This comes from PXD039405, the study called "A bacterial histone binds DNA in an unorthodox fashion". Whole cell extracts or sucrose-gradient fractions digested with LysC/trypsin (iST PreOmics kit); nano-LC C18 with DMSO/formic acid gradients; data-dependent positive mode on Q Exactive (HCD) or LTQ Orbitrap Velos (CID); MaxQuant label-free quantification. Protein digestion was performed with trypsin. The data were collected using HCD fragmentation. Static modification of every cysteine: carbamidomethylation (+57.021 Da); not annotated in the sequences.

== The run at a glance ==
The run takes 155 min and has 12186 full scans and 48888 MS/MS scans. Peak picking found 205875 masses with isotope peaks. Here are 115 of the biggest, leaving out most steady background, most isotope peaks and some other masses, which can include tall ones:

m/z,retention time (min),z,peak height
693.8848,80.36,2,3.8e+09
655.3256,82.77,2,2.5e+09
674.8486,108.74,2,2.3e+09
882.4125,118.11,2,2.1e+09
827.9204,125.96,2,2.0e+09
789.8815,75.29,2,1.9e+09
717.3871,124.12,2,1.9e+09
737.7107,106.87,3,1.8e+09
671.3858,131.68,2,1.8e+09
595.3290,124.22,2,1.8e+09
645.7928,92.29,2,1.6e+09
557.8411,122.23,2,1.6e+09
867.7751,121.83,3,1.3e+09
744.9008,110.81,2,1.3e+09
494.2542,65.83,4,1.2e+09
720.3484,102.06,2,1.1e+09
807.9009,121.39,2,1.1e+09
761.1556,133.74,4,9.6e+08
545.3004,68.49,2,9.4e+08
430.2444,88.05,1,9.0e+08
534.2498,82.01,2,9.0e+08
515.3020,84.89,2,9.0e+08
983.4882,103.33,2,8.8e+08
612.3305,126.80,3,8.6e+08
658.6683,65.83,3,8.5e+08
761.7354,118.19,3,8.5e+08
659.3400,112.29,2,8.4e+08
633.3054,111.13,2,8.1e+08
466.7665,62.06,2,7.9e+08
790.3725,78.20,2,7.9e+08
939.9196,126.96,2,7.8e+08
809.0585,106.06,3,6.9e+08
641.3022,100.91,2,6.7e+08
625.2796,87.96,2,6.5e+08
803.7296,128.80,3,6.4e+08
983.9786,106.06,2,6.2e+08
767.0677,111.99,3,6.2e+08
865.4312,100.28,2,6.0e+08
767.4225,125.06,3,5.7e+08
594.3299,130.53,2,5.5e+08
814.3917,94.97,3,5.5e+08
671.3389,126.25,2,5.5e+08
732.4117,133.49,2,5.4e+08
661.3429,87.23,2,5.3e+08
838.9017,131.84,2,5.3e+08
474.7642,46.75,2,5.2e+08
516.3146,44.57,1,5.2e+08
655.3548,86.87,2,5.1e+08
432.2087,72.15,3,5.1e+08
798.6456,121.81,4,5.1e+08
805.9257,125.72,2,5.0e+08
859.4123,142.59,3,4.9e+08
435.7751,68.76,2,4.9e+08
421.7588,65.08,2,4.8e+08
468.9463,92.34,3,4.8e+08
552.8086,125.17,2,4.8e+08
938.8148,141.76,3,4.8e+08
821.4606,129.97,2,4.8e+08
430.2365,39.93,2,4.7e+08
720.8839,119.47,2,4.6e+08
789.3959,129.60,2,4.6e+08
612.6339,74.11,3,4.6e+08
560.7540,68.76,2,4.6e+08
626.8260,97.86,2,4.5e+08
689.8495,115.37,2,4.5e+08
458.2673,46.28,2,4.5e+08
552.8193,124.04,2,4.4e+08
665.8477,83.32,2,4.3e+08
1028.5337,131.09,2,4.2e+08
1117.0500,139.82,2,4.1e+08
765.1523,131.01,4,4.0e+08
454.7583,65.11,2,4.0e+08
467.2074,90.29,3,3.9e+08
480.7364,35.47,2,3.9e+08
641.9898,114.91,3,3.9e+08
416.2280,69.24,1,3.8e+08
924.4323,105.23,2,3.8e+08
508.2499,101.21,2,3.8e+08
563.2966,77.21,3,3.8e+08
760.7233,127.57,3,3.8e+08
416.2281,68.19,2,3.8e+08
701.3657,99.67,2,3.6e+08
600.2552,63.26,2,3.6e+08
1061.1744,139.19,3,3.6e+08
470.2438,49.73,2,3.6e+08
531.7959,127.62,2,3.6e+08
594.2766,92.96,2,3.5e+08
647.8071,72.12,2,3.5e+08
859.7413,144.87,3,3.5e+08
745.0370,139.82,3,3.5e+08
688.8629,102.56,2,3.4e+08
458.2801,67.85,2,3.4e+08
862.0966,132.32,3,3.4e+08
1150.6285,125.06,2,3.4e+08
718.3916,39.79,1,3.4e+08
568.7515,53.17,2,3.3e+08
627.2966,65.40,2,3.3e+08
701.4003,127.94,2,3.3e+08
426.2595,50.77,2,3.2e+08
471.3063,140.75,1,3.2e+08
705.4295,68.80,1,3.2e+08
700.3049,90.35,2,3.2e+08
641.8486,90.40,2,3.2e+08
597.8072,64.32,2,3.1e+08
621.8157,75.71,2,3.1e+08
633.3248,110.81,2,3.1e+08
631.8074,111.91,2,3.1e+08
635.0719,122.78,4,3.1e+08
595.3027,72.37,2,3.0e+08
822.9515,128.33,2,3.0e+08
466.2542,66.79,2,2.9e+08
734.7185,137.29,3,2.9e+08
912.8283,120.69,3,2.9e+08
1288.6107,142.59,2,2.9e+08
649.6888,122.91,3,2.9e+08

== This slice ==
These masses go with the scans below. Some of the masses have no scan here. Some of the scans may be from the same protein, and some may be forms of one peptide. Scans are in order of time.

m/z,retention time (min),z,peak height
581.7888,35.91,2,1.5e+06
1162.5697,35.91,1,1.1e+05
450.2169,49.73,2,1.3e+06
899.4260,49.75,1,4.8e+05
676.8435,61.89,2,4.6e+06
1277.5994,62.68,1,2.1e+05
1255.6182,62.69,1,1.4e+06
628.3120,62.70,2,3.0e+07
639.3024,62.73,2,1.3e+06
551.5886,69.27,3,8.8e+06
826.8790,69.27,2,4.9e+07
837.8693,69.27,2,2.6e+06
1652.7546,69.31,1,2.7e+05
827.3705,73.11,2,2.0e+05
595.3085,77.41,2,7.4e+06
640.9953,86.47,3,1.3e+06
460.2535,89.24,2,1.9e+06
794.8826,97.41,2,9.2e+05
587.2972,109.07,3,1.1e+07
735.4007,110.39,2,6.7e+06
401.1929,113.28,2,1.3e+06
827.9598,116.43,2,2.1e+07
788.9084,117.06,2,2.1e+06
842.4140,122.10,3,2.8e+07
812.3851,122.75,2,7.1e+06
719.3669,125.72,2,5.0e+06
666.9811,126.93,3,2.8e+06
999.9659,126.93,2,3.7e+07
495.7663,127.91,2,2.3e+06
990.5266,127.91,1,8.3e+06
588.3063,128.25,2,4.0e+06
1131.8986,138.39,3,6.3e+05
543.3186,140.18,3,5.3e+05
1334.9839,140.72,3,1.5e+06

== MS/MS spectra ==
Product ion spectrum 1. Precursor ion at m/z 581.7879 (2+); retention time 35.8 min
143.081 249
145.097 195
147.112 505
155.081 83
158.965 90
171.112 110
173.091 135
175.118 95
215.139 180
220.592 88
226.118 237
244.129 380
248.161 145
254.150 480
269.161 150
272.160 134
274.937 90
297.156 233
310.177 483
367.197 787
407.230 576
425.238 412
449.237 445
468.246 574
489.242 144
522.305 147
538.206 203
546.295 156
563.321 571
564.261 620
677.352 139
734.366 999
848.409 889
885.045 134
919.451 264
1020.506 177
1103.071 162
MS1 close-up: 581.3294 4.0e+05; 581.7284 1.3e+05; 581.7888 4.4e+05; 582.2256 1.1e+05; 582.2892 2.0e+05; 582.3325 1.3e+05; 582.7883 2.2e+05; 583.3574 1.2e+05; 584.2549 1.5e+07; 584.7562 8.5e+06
Annotated peaks: y1 +K 147.112, y2 +T 248.161, y4 +SN 449.237, y5 +D 564.261, y6 +I 677.352, y7 +G 734.366, y8 +N 848.409, y9 +A 919.451, y10 +T 1020.506, b2 +AA 143.081, b3 +T 244.129, b3-H2O 226.118, b4-H2O 297.156, int. AT-CO 145.097, int. AT-H2O 155.081, int. GI 171.112, int. AT 173.091
Proposed sequence: AATANGIDSNTK [0.99]

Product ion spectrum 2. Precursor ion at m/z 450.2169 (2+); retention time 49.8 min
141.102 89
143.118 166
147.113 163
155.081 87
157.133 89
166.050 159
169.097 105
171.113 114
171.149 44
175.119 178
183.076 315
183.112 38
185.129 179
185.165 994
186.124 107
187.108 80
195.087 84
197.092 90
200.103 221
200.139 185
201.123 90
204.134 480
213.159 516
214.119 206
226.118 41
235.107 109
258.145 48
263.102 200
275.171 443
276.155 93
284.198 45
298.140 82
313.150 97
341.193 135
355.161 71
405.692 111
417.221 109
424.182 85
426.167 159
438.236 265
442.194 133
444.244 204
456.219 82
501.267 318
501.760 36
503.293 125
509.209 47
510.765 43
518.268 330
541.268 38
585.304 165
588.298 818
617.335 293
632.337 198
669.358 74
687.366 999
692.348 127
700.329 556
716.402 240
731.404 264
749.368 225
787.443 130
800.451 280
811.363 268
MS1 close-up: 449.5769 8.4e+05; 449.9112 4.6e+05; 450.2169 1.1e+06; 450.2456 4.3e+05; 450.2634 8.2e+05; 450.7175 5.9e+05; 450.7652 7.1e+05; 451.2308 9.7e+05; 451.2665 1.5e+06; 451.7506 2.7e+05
Annotated peaks: y1 +K 147.113, y2 +G 204.134, y3 +A 275.171, y4 +Y 438.236, y5 +F 585.304, y6 +D 700.329, b2 +AQ 200.103, y2-H2O 186.124, y2-NH3 187.108, y3-NH3 258.145, y7-NH3 811.363, y7-H2O++ 405.692, b2-NH3 183.076, int. DFY 426.167
Proposed sequence: AQDFYAGK [0.99]
Likely interfering peptide: VLVSGPAEK/2 at m/z 450.26, with b2 213.159, y2 276.155, y4 444.244, y5 501.267, y6 588.298, y7 687.366, y8 800.451

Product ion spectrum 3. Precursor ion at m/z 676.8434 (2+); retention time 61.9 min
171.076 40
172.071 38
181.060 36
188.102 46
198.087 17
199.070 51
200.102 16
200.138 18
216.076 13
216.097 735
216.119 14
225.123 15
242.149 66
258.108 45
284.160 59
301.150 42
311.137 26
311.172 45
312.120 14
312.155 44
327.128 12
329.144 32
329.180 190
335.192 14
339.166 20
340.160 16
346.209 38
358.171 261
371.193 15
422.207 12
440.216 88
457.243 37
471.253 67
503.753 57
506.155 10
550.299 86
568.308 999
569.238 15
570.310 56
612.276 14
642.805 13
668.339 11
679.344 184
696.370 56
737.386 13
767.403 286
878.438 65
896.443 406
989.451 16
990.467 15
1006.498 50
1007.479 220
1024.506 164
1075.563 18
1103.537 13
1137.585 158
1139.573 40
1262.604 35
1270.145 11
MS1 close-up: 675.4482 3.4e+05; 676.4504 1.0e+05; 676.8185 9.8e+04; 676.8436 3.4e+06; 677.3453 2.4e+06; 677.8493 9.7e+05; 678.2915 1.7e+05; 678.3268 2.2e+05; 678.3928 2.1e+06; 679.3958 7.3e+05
Annotated peaks: nothing assigned
Proposed sequence: no reliable match

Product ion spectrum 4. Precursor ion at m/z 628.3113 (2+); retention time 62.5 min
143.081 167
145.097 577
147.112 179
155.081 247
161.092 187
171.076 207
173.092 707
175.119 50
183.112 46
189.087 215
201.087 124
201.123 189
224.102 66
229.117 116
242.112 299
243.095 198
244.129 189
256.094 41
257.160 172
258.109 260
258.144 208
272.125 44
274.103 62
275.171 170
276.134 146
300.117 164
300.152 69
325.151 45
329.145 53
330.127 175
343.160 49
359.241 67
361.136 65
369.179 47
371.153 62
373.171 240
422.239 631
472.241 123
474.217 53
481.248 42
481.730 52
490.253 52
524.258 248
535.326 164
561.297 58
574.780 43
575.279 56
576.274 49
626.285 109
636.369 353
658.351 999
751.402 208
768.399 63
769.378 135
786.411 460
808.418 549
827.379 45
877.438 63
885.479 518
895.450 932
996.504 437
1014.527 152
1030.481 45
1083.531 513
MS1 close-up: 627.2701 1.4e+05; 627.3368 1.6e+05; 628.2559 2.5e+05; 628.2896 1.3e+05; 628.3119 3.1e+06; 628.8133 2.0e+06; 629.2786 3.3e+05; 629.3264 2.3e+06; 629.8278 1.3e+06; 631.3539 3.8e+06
Annotated peaks: y1 +K 147.112, y2 +Q 275.171, y3 +F 422.239, y4 +L 535.326, y5 +T 636.369, y6 +D 751.402, y7 +G 808.418, y8 +S 895.450, y9 +T 996.504, y10 +S 1083.531, b2 +AT 173.092, y2-H2O 257.160, y2-NH3 258.144, y8-H2O 877.438, b2-H2O 155.081, b3-H2O 242.112, b4-H2O 343.160, a2 145.097, int. TS-CO 161.092, int. TS-H2O 171.076, int. TS 189.087, int. GDT-H2O 256.094, int. GDT 274.103, int. FQ 276.134, int. TSGD 361.136
Proposed sequence: ATSTSGDTLFQK [0.99]

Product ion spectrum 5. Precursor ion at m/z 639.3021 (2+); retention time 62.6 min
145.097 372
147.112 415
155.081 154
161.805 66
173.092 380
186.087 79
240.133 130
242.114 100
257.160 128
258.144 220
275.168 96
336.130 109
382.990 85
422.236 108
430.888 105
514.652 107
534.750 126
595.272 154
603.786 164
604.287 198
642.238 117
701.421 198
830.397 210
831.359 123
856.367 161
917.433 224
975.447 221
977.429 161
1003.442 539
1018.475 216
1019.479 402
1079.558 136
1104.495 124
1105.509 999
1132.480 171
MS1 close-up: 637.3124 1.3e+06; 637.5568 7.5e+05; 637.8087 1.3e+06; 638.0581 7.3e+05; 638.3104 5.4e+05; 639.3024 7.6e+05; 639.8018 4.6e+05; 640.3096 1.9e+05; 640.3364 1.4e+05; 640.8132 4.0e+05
Against scan 4, the neutral mass is about 21.98 Da heavier. Shared peaks include that scan's b2, y1, y2 and y3. Shifted by that mass: scan 4's y7 to 830.397, y8 to 917.433, y9 to 1018.475, y10 to 1105.509.
Annotated peaks: y1 +K 147.112, y2 +Q 275.168, y3 +F 422.236, y7 830.397, y8 +S 917.433, y9 +T 1018.475, y10 +S 1105.509, y11++ +T 603.786, b2 +AT 173.092, b7 642.238, b9 +TL 856.367, b10 +F 1003.442, y2-H2O 257.160, y2-NH3 258.144, y11-NH3++ 595.272, b2-H2O 155.081, b3-H2O 242.114, a2 145.097, y11++ iso1 604.287
Proposed sequence: ATSTSGDTLFQK with a sodium ion in place of a proton (+21.982 Da) (unlocalised) [0.90]

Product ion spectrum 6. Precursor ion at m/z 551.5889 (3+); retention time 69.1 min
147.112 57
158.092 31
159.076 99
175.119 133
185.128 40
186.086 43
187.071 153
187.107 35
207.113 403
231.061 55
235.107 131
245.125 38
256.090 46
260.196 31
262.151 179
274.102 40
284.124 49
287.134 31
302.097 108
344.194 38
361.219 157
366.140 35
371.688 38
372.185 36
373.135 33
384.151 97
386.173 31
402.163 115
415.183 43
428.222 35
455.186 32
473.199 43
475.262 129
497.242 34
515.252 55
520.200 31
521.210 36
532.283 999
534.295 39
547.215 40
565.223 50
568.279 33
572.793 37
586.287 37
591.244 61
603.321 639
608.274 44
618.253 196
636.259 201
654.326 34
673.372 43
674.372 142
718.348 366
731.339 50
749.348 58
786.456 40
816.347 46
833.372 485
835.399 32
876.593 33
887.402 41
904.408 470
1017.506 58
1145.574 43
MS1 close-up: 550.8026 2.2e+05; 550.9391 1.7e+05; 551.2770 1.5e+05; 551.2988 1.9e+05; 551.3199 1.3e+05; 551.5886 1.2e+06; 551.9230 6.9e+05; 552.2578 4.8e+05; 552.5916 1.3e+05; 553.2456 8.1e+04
Annotated peaks: y1 +R 175.119, y2 +S 262.151, y3 +V 361.219, y4 +N 475.262, y5 +G 532.283, y6 +A 603.321, y7 +D 718.348, y8 +D 833.372, y9 +A 904.408, b2 +AY 235.107, b6 565.223, b7 +A 636.259, b8 +I 749.348, y1-NH3 158.092, y2-NH3 245.125, y3-NH3 344.194, y5-NH3 515.252, y6-NH3 586.287, y8-NH3 816.347, b6-H2O 547.215, b7-H2O 618.253, b8-H2O 731.339, a2 207.113, int. GE-CO 159.076, int. AI 185.128, int. GE 187.071, int. VS 187.107, int. DD 231.061, int. SGE-H2O 256.090, int. SGE 274.102, int. ADD 302.097, int. ADDA 373.135, int. IADD 415.183
Proposed sequence: AYSGEGAIADDAGNVSR [0.99]

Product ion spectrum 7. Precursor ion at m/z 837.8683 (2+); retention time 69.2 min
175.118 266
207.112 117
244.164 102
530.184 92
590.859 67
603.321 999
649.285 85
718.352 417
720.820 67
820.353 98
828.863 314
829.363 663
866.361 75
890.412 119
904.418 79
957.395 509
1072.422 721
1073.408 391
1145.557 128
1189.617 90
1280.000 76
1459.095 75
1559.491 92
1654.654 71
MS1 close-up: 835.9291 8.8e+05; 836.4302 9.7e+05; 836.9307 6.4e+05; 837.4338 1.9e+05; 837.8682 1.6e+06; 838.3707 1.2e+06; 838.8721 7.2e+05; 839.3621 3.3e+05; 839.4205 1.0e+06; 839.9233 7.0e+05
Annotated peaks: y1 +R 175.118, y6 603.321, y7 +D 718.352, y9 +AD 904.418, y12 +GAI 1145.557, y15++ +SGE[Cation:Na] 720.820, b5 530.184, b10 957.395, b11 +D 1072.422, a2 207.112, precursor-H2O++ 828.863, precursor-NH3++ 829.363
Proposed sequence: AYSGEGAIADDAGNVSR, carrying a sodium ion in place of a proton (+21.982 Da) at an undetermined site [0.40]; something else [0.60]

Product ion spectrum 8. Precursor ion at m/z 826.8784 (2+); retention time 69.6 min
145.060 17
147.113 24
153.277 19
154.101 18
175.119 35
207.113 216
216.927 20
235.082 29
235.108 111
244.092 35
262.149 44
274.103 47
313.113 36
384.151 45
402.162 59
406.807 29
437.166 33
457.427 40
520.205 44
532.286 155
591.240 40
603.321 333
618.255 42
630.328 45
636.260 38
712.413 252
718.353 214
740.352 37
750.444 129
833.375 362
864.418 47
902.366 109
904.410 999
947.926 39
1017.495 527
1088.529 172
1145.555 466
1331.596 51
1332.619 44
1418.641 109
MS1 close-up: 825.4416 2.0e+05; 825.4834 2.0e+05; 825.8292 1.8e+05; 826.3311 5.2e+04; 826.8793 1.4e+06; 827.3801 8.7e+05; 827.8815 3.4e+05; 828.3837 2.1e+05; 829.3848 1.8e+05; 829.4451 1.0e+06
Same neutral mass as scan 6, at another charge and at about the same time. Recurring here: scan 6's b7, y1, y2, y5, y6, y7, y8 and y9.
Annotated peaks: y1 +R 175.119, y2 +S 262.149, y5 +GNV 532.286, y6 +A 603.321, y7 +D 718.353, y8 +D 833.375, y9 +A 904.410, y10 +I 1017.495, y11 +A 1088.529, y12 +G 1145.555, y15 +SGE 1418.641, b2 +AY 235.108, b7 636.260, b7-H2O 618.255, a2 207.113, int. SG 145.060, int. GEG 244.092, int. SGE 274.103, int. YSGE 437.166
Proposed sequence: AYSGEGAIADDAGNVSR [0.99]

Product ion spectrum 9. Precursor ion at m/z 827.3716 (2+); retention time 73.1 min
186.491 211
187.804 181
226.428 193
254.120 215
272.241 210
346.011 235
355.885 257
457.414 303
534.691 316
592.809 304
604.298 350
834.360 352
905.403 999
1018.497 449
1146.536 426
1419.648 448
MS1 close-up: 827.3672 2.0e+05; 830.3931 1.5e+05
Against scan 6, the neutral mass is about 0.98 Da heavier. Moved by the same mass: scan 6's y6 to 604.298, y8 to 834.360, y9 to 905.403.
Annotated peaks: y6 604.298, y8 +DD 834.360, y9 +A 905.403, y10 +I 1018.497, y12 +GA 1146.536, y15 +SGE 1419.648
Proposed sequence: AYSGEGAIADDAGN[Deamidated]VSR [0.80]; something else [0.20]

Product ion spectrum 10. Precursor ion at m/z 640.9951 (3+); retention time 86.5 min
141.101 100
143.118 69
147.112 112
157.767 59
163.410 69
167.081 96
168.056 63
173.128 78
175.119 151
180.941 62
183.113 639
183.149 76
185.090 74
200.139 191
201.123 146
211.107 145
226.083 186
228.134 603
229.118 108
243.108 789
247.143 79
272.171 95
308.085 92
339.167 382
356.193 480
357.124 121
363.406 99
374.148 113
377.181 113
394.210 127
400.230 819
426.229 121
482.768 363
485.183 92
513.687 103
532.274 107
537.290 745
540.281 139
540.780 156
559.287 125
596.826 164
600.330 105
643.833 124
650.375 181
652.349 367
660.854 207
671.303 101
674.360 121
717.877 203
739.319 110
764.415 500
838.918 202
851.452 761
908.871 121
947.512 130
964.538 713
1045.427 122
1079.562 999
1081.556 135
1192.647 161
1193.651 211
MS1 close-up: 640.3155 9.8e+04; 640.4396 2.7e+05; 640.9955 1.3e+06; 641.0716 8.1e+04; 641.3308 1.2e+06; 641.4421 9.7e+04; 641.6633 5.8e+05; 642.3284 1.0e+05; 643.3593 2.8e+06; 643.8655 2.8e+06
Annotated peaks: y2 +RP 272.171, y3 +Q 400.230, y4 +H 537.290, y5 +L 650.375, y6 +N 764.415, y7 +S 851.452, y7++ 426.229, y8 +L 964.538, y8++ 482.768, y9 +D 1079.562, y9++ 540.281, y10 +L 1192.647, y10++ 596.826, y11++ +Q 660.854, y12++ +N 717.877, b2 +LN 228.134, b3 +Q 356.193, y8-NH3 947.512, y11-NH3++ 652.349, y14-NH3++ 838.918, b2-NH3 211.107, b3-NH3 339.167, a2 200.139, int. LS-CO 173.128, int. LS-H2O 183.113, int. LS 201.123, int. LD 229.118, int. NQ 243.108, int. NQM 374.148, y9++ iso1 540.780, y10 iso1 1193.651
Proposed sequence: LNQMNQLDLSNLHQRP [0.99]

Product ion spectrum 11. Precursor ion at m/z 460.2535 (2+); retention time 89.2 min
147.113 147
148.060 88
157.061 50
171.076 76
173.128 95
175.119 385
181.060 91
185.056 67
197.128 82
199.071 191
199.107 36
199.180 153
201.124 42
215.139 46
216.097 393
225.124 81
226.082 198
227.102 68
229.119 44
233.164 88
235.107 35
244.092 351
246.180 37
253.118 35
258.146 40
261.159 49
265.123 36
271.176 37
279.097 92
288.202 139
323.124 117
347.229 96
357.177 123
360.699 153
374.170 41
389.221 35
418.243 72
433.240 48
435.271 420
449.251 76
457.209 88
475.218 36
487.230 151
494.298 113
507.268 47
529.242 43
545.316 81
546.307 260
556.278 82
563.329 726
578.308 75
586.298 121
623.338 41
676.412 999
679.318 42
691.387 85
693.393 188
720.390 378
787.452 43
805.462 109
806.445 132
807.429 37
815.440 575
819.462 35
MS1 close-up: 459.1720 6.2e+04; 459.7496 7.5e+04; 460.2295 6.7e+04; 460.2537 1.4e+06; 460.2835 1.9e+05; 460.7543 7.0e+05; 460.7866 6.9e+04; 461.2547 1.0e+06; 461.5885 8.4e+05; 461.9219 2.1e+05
Annotated peaks: y1 +R 175.119, y2 +L 288.202, y3 +F 435.271, y4 +Q 563.329, y5 +L 676.412, y6 +E 805.462, b2 +NE 244.092, b3 +L 357.177, y2-NH3 271.176, y3-NH3 418.243, y4-H2O 545.316, y4-NH3 546.307, y6-H2O 787.452, b2-H2O 226.082, a2 216.097, int. FL-CO 233.164, int. FL 261.159, int. LQF 389.221
Proposed sequence: NELQFLR [0.99]

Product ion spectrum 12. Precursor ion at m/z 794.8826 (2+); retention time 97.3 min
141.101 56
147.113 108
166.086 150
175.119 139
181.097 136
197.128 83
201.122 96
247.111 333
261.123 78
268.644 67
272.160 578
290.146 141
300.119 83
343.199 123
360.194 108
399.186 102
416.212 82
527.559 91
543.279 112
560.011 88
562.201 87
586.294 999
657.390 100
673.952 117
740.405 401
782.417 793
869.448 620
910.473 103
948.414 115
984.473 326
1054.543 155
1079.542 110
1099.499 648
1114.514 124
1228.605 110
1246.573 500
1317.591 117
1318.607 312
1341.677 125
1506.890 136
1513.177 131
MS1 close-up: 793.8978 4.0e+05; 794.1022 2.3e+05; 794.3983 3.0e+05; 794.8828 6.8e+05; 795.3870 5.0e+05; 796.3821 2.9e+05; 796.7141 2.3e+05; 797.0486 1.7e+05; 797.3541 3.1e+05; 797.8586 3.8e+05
Annotated peaks: y1 +R 175.119, y2 +N[Deamidated] 290.146, y5 +PAQ 586.294, y7 +PV 782.417, y8 +S 869.448, y9 +D 984.473, y10 +D 1099.499, y11 +F 1246.573, y12 +A 1317.591, b3 +TGI 272.160, b4 +A 343.199, int. PV 197.128, int. DSP 300.119, int. DSPV 399.186
Proposed sequence: TGIAFDDSPVPAQN[Deamidated]R [0.98]

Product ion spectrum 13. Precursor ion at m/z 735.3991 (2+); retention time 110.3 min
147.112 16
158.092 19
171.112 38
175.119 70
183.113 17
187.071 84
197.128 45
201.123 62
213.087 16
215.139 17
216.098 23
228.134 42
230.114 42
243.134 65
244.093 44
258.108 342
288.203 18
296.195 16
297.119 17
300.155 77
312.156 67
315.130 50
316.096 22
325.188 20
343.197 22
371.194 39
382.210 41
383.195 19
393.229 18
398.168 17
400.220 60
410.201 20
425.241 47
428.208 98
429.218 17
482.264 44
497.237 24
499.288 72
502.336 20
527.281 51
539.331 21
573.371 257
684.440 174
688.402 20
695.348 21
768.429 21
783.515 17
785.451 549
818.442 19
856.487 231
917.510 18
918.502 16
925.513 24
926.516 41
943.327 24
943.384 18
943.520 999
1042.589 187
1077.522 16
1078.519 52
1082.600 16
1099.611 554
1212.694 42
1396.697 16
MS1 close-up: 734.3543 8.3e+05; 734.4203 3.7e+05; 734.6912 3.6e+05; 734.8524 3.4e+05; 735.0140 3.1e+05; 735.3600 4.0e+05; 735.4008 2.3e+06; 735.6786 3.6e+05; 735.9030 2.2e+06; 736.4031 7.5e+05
Annotated peaks: y1 +R 175.119, y2 +L 288.203, y4 +LT 502.336, y5 +A 573.371, y6 +D 688.402, y7 +P 785.451, y7++ 393.229, y8 +A 856.487, y9 +S 943.520, y10 +V 1042.589, y11 +G 1099.611, y12 +L 1212.694, b3 +AGE 258.108, b4 +L 371.194, b6 +GV 527.281, y1-NH3 158.092, y7-NH3 768.429, y9-H2O 925.513, b5-H2O 410.201, a3 230.114, a4 343.197, a6 499.288, int. LG 171.112, int. GE 187.071, int. LT-H2O 197.128, int. PD 213.087, int. LT 215.139, int. EL 243.134, int. GEL 300.155
Proposed sequence: AGELGVSAPDALTLR [0.99]

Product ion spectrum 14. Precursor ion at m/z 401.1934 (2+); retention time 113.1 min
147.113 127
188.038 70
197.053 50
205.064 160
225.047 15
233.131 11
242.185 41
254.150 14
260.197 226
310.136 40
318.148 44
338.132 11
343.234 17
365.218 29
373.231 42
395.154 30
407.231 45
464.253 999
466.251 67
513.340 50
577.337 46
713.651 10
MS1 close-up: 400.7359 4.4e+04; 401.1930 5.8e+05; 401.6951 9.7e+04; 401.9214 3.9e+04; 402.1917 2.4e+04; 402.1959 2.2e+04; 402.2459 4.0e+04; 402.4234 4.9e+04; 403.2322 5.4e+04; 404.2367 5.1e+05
Annotated peaks: y1 +K 147.113, y3 +PY 407.231, y4 +G 464.253, b3 +SYS 338.132, b4 +G 395.154, a3 310.136
Proposed sequence: SYSGPYK [0.80]; something else [0.20]

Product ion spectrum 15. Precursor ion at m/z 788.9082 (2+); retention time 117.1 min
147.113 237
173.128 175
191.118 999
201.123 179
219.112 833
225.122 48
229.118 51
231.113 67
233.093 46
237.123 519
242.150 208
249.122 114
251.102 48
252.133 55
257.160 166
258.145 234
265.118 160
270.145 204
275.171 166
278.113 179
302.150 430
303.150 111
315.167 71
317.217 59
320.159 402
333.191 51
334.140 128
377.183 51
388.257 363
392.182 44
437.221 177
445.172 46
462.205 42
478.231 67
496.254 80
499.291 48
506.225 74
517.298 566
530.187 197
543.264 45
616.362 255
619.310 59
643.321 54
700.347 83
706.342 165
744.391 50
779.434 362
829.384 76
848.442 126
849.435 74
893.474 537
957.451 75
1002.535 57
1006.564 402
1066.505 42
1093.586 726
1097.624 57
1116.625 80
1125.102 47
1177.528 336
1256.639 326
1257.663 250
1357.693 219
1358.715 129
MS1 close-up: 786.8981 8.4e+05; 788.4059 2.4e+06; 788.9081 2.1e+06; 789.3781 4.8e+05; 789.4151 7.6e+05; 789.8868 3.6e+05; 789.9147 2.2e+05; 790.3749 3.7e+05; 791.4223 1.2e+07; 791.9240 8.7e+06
Annotated peaks: y1 +K 147.113, y2 +Q 275.171, y3 +L 388.257, y4 +E 517.298, y5 +V 616.362, y6 +Y 779.434, y7 +N 893.474, y8 +L 1006.564, y9 +S 1093.586, y10 +Y 1256.639, y11 +T 1357.693, b2 +AF 219.112, b3 +T 320.159, y2-H2O 257.160, y2-NH3 258.145, y4-H2O 499.291, b3-H2O 302.150, a2 191.118, int. SL-CO 173.128, int. SL 201.123, int. VE 229.118, int. FT-H2O 231.113, int. YS-H2O 233.093, int. TY-CO 237.123, int. LQ 242.150, int. FT 249.122, int. YS 251.102, int. TY 265.118, int. NY 278.113, int. SLN 315.167, int. NYV 377.183, int. YVE 392.182, int. YSLN 478.231, int. NYVE 506.225
Proposed sequence: AFTYSLNYVELQK picked at isotope +1 [0.99]

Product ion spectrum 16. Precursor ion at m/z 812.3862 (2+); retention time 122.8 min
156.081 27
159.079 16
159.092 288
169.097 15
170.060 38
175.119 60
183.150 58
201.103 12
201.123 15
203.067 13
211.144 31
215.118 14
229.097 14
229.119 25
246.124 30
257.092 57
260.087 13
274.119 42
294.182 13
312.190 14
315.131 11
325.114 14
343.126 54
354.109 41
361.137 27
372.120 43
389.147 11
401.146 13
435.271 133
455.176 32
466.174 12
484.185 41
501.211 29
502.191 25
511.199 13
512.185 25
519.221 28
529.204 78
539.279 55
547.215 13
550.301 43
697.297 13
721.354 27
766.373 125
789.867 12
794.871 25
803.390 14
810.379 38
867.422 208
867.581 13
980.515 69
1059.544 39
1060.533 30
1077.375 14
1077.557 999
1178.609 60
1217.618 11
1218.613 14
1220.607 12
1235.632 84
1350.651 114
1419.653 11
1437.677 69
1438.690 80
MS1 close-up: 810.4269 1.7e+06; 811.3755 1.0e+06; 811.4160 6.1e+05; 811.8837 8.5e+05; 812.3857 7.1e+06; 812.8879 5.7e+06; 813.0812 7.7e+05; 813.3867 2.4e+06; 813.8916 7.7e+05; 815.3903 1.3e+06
Annotated peaks: y1 +R 175.119, y3 +FL 435.271, y4 +D 550.301, y6 +SE 766.373, y7 +T 867.422, y8 +L 980.515, y9 +P 1077.557, y9++ 539.279, y10 +T 1178.609, y11 +G 1235.632, y12 +D 1350.651, y13 +S 1437.677, b2 +WS 274.119, b3 +D 389.147, b5 +GT 547.215, y9-H2O 1059.544, y9-NH3 1060.533, y11-H2O 1217.618, y11-NH3 1218.613, b5-H2O 529.204, a2 246.124, a5 519.221, precursor-H2O++ 803.390, int. PL-CO 183.150, int. SD 203.067, int. PL 211.144, int. SDG 260.087, int. TPL-H2O 294.182, int. TPL 312.190, int. SDGT 361.137, immonium W 159.092, y13 iso1 1438.690
Proposed sequence: WSDGTPLTSEDFLR [0.99]

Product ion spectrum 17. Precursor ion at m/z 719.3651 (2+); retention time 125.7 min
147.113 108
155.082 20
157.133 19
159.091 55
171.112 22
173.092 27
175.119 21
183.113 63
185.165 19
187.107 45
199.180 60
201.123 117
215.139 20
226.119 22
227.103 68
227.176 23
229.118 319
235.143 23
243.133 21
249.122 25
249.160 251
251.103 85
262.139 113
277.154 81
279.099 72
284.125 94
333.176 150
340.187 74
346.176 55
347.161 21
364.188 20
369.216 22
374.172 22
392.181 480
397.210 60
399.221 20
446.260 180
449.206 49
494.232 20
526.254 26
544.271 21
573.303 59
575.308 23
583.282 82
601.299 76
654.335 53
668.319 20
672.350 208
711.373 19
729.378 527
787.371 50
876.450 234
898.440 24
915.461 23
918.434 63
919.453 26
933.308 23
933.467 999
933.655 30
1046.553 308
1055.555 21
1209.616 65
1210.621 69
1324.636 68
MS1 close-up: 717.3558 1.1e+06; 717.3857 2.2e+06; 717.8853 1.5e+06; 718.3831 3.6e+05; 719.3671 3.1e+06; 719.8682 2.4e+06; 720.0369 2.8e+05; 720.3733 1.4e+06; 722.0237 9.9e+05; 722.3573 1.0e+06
Annotated peaks: y1 +K 147.113, y2 +D 262.139, y3 +A 333.176, y4 +L 446.260, y5 +E 575.308, y6 +P 672.350, y7 +G 729.378, y8 +F 876.450, y9 +G 933.467, y10 +L 1046.553, y11 +Y 1209.616, y12 +D 1324.636, b2 +LD 229.118, b3 +Y 392.181, y7-H2O 711.373, y9-H2O 915.461, b3-H2O 374.172, b5-H2O 544.271, a2 201.123, a3 364.188, int. GP 155.082, int. LG 171.112, int. EL-CO 215.139, int. PE 227.103, int. EL 243.133, int. YL-CO 249.160, int. DY-CO 251.103, int. YL 277.154, int. DY 279.099, int. GPE 284.125, int. PEL 340.187, int. GPEL 397.210, int. DYLG 449.206, int. PELAD 526.254, y11 iso1 1210.621
Proposed sequence: LDYLGFGPELADK [0.99]

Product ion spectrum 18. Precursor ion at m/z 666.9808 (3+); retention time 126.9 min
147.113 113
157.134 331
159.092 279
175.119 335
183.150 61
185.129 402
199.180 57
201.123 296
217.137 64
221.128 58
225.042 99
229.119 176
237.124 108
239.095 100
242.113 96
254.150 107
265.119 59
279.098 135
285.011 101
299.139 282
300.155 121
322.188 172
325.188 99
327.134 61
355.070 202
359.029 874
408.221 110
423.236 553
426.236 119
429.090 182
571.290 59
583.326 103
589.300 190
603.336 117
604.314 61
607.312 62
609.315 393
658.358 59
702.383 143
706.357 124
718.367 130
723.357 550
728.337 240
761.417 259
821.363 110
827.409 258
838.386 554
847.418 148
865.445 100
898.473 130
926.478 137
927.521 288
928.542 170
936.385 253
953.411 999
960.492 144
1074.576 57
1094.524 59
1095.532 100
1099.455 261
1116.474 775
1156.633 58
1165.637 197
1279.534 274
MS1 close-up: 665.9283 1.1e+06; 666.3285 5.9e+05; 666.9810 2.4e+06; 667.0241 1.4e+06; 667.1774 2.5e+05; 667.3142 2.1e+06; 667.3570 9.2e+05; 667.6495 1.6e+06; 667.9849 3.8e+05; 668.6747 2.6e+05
Annotated peaks: y1 +R 175.119, y2 +F 322.188, y3 +T 423.236, y4 +W 609.315, y5 +N 723.357, y6 +D 838.386, y7 +D 953.411, y8 +Y 1116.474, y9 +Y 1279.534, b2 +IA 185.129, y6-NH3 821.363, y7-NH3 936.385, y8-NH3 1099.455, b7-H2O 702.383, b8-H2O 865.445, a2 157.134, int. TY-CO 237.124, int. TY 265.119, int. YD 279.098, int. YY-CO 299.139, int. YY 327.134, immonium W 159.092
Proposed sequence: IALGTTYYYDDNWTFR [0.99]

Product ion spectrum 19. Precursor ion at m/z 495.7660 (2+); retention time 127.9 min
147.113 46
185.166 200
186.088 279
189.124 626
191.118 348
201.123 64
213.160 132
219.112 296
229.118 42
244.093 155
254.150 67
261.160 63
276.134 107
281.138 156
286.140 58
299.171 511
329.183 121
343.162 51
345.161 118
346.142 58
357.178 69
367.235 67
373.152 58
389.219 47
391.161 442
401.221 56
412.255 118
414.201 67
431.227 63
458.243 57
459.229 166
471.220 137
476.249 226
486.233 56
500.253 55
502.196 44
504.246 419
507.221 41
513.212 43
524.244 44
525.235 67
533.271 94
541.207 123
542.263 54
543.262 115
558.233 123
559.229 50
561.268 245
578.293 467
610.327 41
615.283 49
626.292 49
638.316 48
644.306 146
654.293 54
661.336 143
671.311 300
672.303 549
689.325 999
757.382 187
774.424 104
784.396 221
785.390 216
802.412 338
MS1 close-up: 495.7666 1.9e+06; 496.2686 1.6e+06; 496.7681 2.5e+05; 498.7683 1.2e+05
Annotated peaks: y2 +VA 189.124, b2 +FA 219.112, b3 +G 276.134, b4 +D 391.161, b5 +L 504.246, b6 +G 561.268, b7 +Q 689.325, b8 +L 802.412, y4-H2O 412.255, b4-H2O 373.152, b5-H2O 486.233, b6-H2O 543.262, b7-H2O 671.311, b7-NH3 672.303, b8-H2O 784.396, b8-NH3 785.390, a2 191.118, a5 476.249, a6 533.271, int. LV-CO 185.166, int. GQ 186.088, int. DL-CO 201.123, int. LV 213.160, int. DL 229.118, int. AGD 244.093, int. GDL 286.140, int. LGQ 299.171, int. GDLG 343.162, int. AGDL 357.178, int. DLGQ 414.201
Proposed sequence: FAGDLGQLVA [0.99]

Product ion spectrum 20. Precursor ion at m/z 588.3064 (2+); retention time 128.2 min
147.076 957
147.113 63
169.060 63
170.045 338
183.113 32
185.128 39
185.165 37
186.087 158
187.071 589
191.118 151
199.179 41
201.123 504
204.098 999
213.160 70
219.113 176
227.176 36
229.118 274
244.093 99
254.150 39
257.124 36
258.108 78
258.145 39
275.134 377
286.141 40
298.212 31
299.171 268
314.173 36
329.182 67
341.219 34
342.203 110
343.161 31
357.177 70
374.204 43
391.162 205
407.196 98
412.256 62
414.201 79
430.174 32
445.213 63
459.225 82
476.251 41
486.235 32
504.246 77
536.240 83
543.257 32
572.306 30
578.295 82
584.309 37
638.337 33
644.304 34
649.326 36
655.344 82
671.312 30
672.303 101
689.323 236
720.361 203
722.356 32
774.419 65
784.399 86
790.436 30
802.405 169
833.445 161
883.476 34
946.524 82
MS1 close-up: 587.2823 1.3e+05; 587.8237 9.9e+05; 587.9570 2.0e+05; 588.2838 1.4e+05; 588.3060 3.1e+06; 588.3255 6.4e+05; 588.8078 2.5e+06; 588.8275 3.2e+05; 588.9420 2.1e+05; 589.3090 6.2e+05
Compared with scan 19, this peptide measures about 185.08 Da heavier. Recurring here: that scan's b2, b4, b5, b7 and b8. Moved by the same mass: scan 19's y2 to 374.204 (y4 here).
Annotated peaks: y1 +Q 147.076, y2 +G 204.098, y3 +A 275.134, y4 +V 374.204, b2 +FA 219.113, b4 +GD 391.162, b5 +L 504.246, b7 +GQ 689.323, b8 +L 802.405, y2-H2O 186.087, y2-NH3 187.071, y3-H2O 257.124, y3-NH3 258.108, y4-NH3 357.177, y7-NH3 655.344, b5-H2O 486.235, b6-H2O 543.257, b7-H2O 671.312, b7-NH3 672.303, b8-H2O 784.399, a2 191.118, a5 476.251, int. LV-CO 185.165, int. DL-CO 201.123, int. LV 213.160, int. DL 229.118, int. AGD 244.093, int. GDL 286.141, int. LGQ 299.171, int. QLV 341.219, int. GDLG 343.161, int. LGQL 412.256, int. DLGQ 414.201
Proposed sequence: FAGDLGQLVAGQ [0.99]

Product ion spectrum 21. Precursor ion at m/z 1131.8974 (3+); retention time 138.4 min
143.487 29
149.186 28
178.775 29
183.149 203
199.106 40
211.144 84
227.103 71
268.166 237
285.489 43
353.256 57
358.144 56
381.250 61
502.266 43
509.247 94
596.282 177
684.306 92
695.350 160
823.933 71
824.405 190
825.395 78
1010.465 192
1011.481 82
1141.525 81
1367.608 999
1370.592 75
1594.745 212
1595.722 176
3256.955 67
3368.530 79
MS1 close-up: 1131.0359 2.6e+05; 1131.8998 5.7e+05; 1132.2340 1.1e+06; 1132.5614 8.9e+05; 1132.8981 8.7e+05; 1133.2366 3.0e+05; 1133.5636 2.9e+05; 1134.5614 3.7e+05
Annotated peaks: y4 509.247, y5 +S 596.282, y6 +V 695.350, y7 +E 824.405, y8 +W 1010.465, y9 +M 1141.525, y11 +PE 1367.608, y11++ 684.306, y13 +NL 1594.745, b3 +GLP 268.166, b4 +I 381.250, a4 353.256, int. LP-CO 183.149, int. LP 211.144, int. PE 227.103, int. PEM 358.144
Proposed sequence: GLPIPTATGGATQSGYLTLNLPEMWEVSGYNR [0.90]

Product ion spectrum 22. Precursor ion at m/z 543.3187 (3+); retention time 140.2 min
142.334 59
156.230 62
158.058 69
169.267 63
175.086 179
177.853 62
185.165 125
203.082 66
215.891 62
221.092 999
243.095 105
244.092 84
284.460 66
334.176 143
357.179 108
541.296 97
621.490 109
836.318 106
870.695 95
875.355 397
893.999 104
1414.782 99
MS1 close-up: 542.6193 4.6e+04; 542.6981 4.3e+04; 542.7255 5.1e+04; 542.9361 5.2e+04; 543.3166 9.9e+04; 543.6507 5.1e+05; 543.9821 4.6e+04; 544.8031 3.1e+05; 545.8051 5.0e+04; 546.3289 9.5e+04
Annotated peaks: nothing assigned
Proposed sequence: none found

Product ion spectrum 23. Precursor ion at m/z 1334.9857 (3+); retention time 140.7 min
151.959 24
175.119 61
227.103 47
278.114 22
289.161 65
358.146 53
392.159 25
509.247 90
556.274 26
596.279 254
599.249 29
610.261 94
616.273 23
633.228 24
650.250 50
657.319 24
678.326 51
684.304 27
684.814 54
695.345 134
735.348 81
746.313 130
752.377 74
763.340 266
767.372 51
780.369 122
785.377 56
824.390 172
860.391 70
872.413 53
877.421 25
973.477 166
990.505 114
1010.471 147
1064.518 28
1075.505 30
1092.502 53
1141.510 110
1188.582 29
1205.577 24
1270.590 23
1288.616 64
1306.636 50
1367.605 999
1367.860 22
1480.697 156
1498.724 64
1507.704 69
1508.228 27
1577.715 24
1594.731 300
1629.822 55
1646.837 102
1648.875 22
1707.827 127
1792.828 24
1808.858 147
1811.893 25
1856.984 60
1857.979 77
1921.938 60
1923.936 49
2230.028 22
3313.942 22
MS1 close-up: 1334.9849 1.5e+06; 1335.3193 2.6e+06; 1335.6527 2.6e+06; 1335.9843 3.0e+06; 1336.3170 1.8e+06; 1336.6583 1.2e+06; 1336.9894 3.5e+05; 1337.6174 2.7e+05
Relative to scan 21, the neutral mass is about 609.26 Da heavier. Shared peaks include that scan's y5, y6, y7, y8, y9, y11, y11++ and y13. Shifted by that mass: that scan's b3 to 877.421 (b8 here), b4 to 990.505 (b9 here).
Annotated peaks: y1 +R 175.119, y2 +N 289.161, y4 +GY 509.247, y5 +S 596.279, y6 +V 695.345, y7 +E 824.390, y8 +W 1010.471, y9 +M 1141.510, y11 +PE 1367.605, y11++ 684.304, y12 +L 1480.697, y13 +N 1594.731, y14 +L 1707.827, y15 +T 1808.858, y16 +L 1921.938, b5 610.261, b7 +GL 780.369, b8 +P 877.421, b9 +I 990.505, y6-NH3 678.326, y13-NH3 1577.715, y28-NH3++ 1498.724, b6-NH3 650.250, b7-NH3 763.340, b8-NH3 860.391, b9-NH3 973.477, a7 752.377, int. PE 227.103, int. NY 278.114, int. PEM 358.146, int. NNY 392.159
Proposed sequence: AFNNYGLPIPTATGGATQSGYLTLNLPEMWEVSGYNR [0.99]

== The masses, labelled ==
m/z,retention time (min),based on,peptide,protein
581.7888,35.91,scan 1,AATANGIDSNTK,fadL
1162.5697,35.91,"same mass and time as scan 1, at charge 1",AATANGIDSNTK,fadL
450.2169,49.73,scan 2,AQDFYAGK,oppA
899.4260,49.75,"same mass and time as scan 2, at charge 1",AQDFYAGK,oppA
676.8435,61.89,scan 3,unassigned,-
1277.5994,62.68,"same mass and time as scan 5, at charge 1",ATSTSGDTLFQK with a sodium ion in place of a proton (+21.982 Da) (unlocalised),fadL
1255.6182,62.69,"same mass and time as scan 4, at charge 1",ATSTSGDTLFQK,fadL
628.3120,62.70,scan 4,ATSTSGDTLFQK,fadL
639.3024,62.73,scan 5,ATSTSGDTLFQK + a sodium ion in place of a proton (+21.982 Da) (site open),fadL
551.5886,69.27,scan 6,AYSGEGAIADDAGNVSR,fadL
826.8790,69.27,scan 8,AYSGEGAIADDAGNVSR,fadL
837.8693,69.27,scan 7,AYSGEGAIADDAGNVSR with a sodium ion in place of a proton (+21.982 Da) (unlocalised) (only a guess),"fadL, if the peptide is right"
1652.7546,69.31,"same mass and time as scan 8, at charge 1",AYSGEGAIADDAGNVSR,fadL
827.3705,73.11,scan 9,AYSGEGAIADDAGN[Deamidated]VSR (uncertain),"fadL, if the peptide is right"
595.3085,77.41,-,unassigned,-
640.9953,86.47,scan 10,LNQMNQLDLSNLHQRP,oppA
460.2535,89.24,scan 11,NELQFLR,oppA
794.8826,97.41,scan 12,TGIAFDDSPVPAQN[Deamidated]R,fadL
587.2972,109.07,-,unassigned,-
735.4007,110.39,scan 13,AGELGVSAPDALTLR,oppA
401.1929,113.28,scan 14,SYSGPYK (uncertain),"a variant or close relative of oppA, if the peptide is right"
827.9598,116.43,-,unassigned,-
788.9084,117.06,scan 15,AFTYSLNYVELQK picked at isotope +1,oppA
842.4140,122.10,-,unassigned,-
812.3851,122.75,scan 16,WSDGTPLTSEDFLR,oppA
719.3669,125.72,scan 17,LDYLGFGPELADK,oppA
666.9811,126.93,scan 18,IALGTTYYYDDNWTFR,fadL
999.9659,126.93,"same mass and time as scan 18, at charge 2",IALGTTYYYDDNWTFR,fadL
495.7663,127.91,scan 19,FAGDLGQLVA,fadL
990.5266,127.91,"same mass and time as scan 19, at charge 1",FAGDLGQLVA,fadL
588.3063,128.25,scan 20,FAGDLGQLVAGQ,fadL
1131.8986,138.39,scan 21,GLPIPTATGGATQSGYLTLNLPEMWEVSGYNR,fadL
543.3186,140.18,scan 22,unassigned,-
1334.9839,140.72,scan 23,AFNNYGLPIPTATGGATQSGYLTLNLPEMWEVSGYNR,fadL

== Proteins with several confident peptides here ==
- Scans 1, 4, 5, 6, 8, 12, 18, 19, 20, 21 and 23: 9 peptides of Long-chain fatty acid transport protein (fadL, P10384, Escherichia coli). These scans cover residues 41-57, 183-194, 210-221, 271-307, 331-342 and 352-382 of its 446 residues. Scans 7 and 9 may belong here too.
- Scans 2, 10, 11, 13, 15, 16 and 17: 7 peptides of ABC-type dipeptide/oligopeptide/nickel transport systems (oppA, Q6MLN5). These scans cover residues 89-102, 126-133, 136-150, 230-236, 260-272, 278-290 and 472-487 of its 487 residues. Scan 14 may belong here too.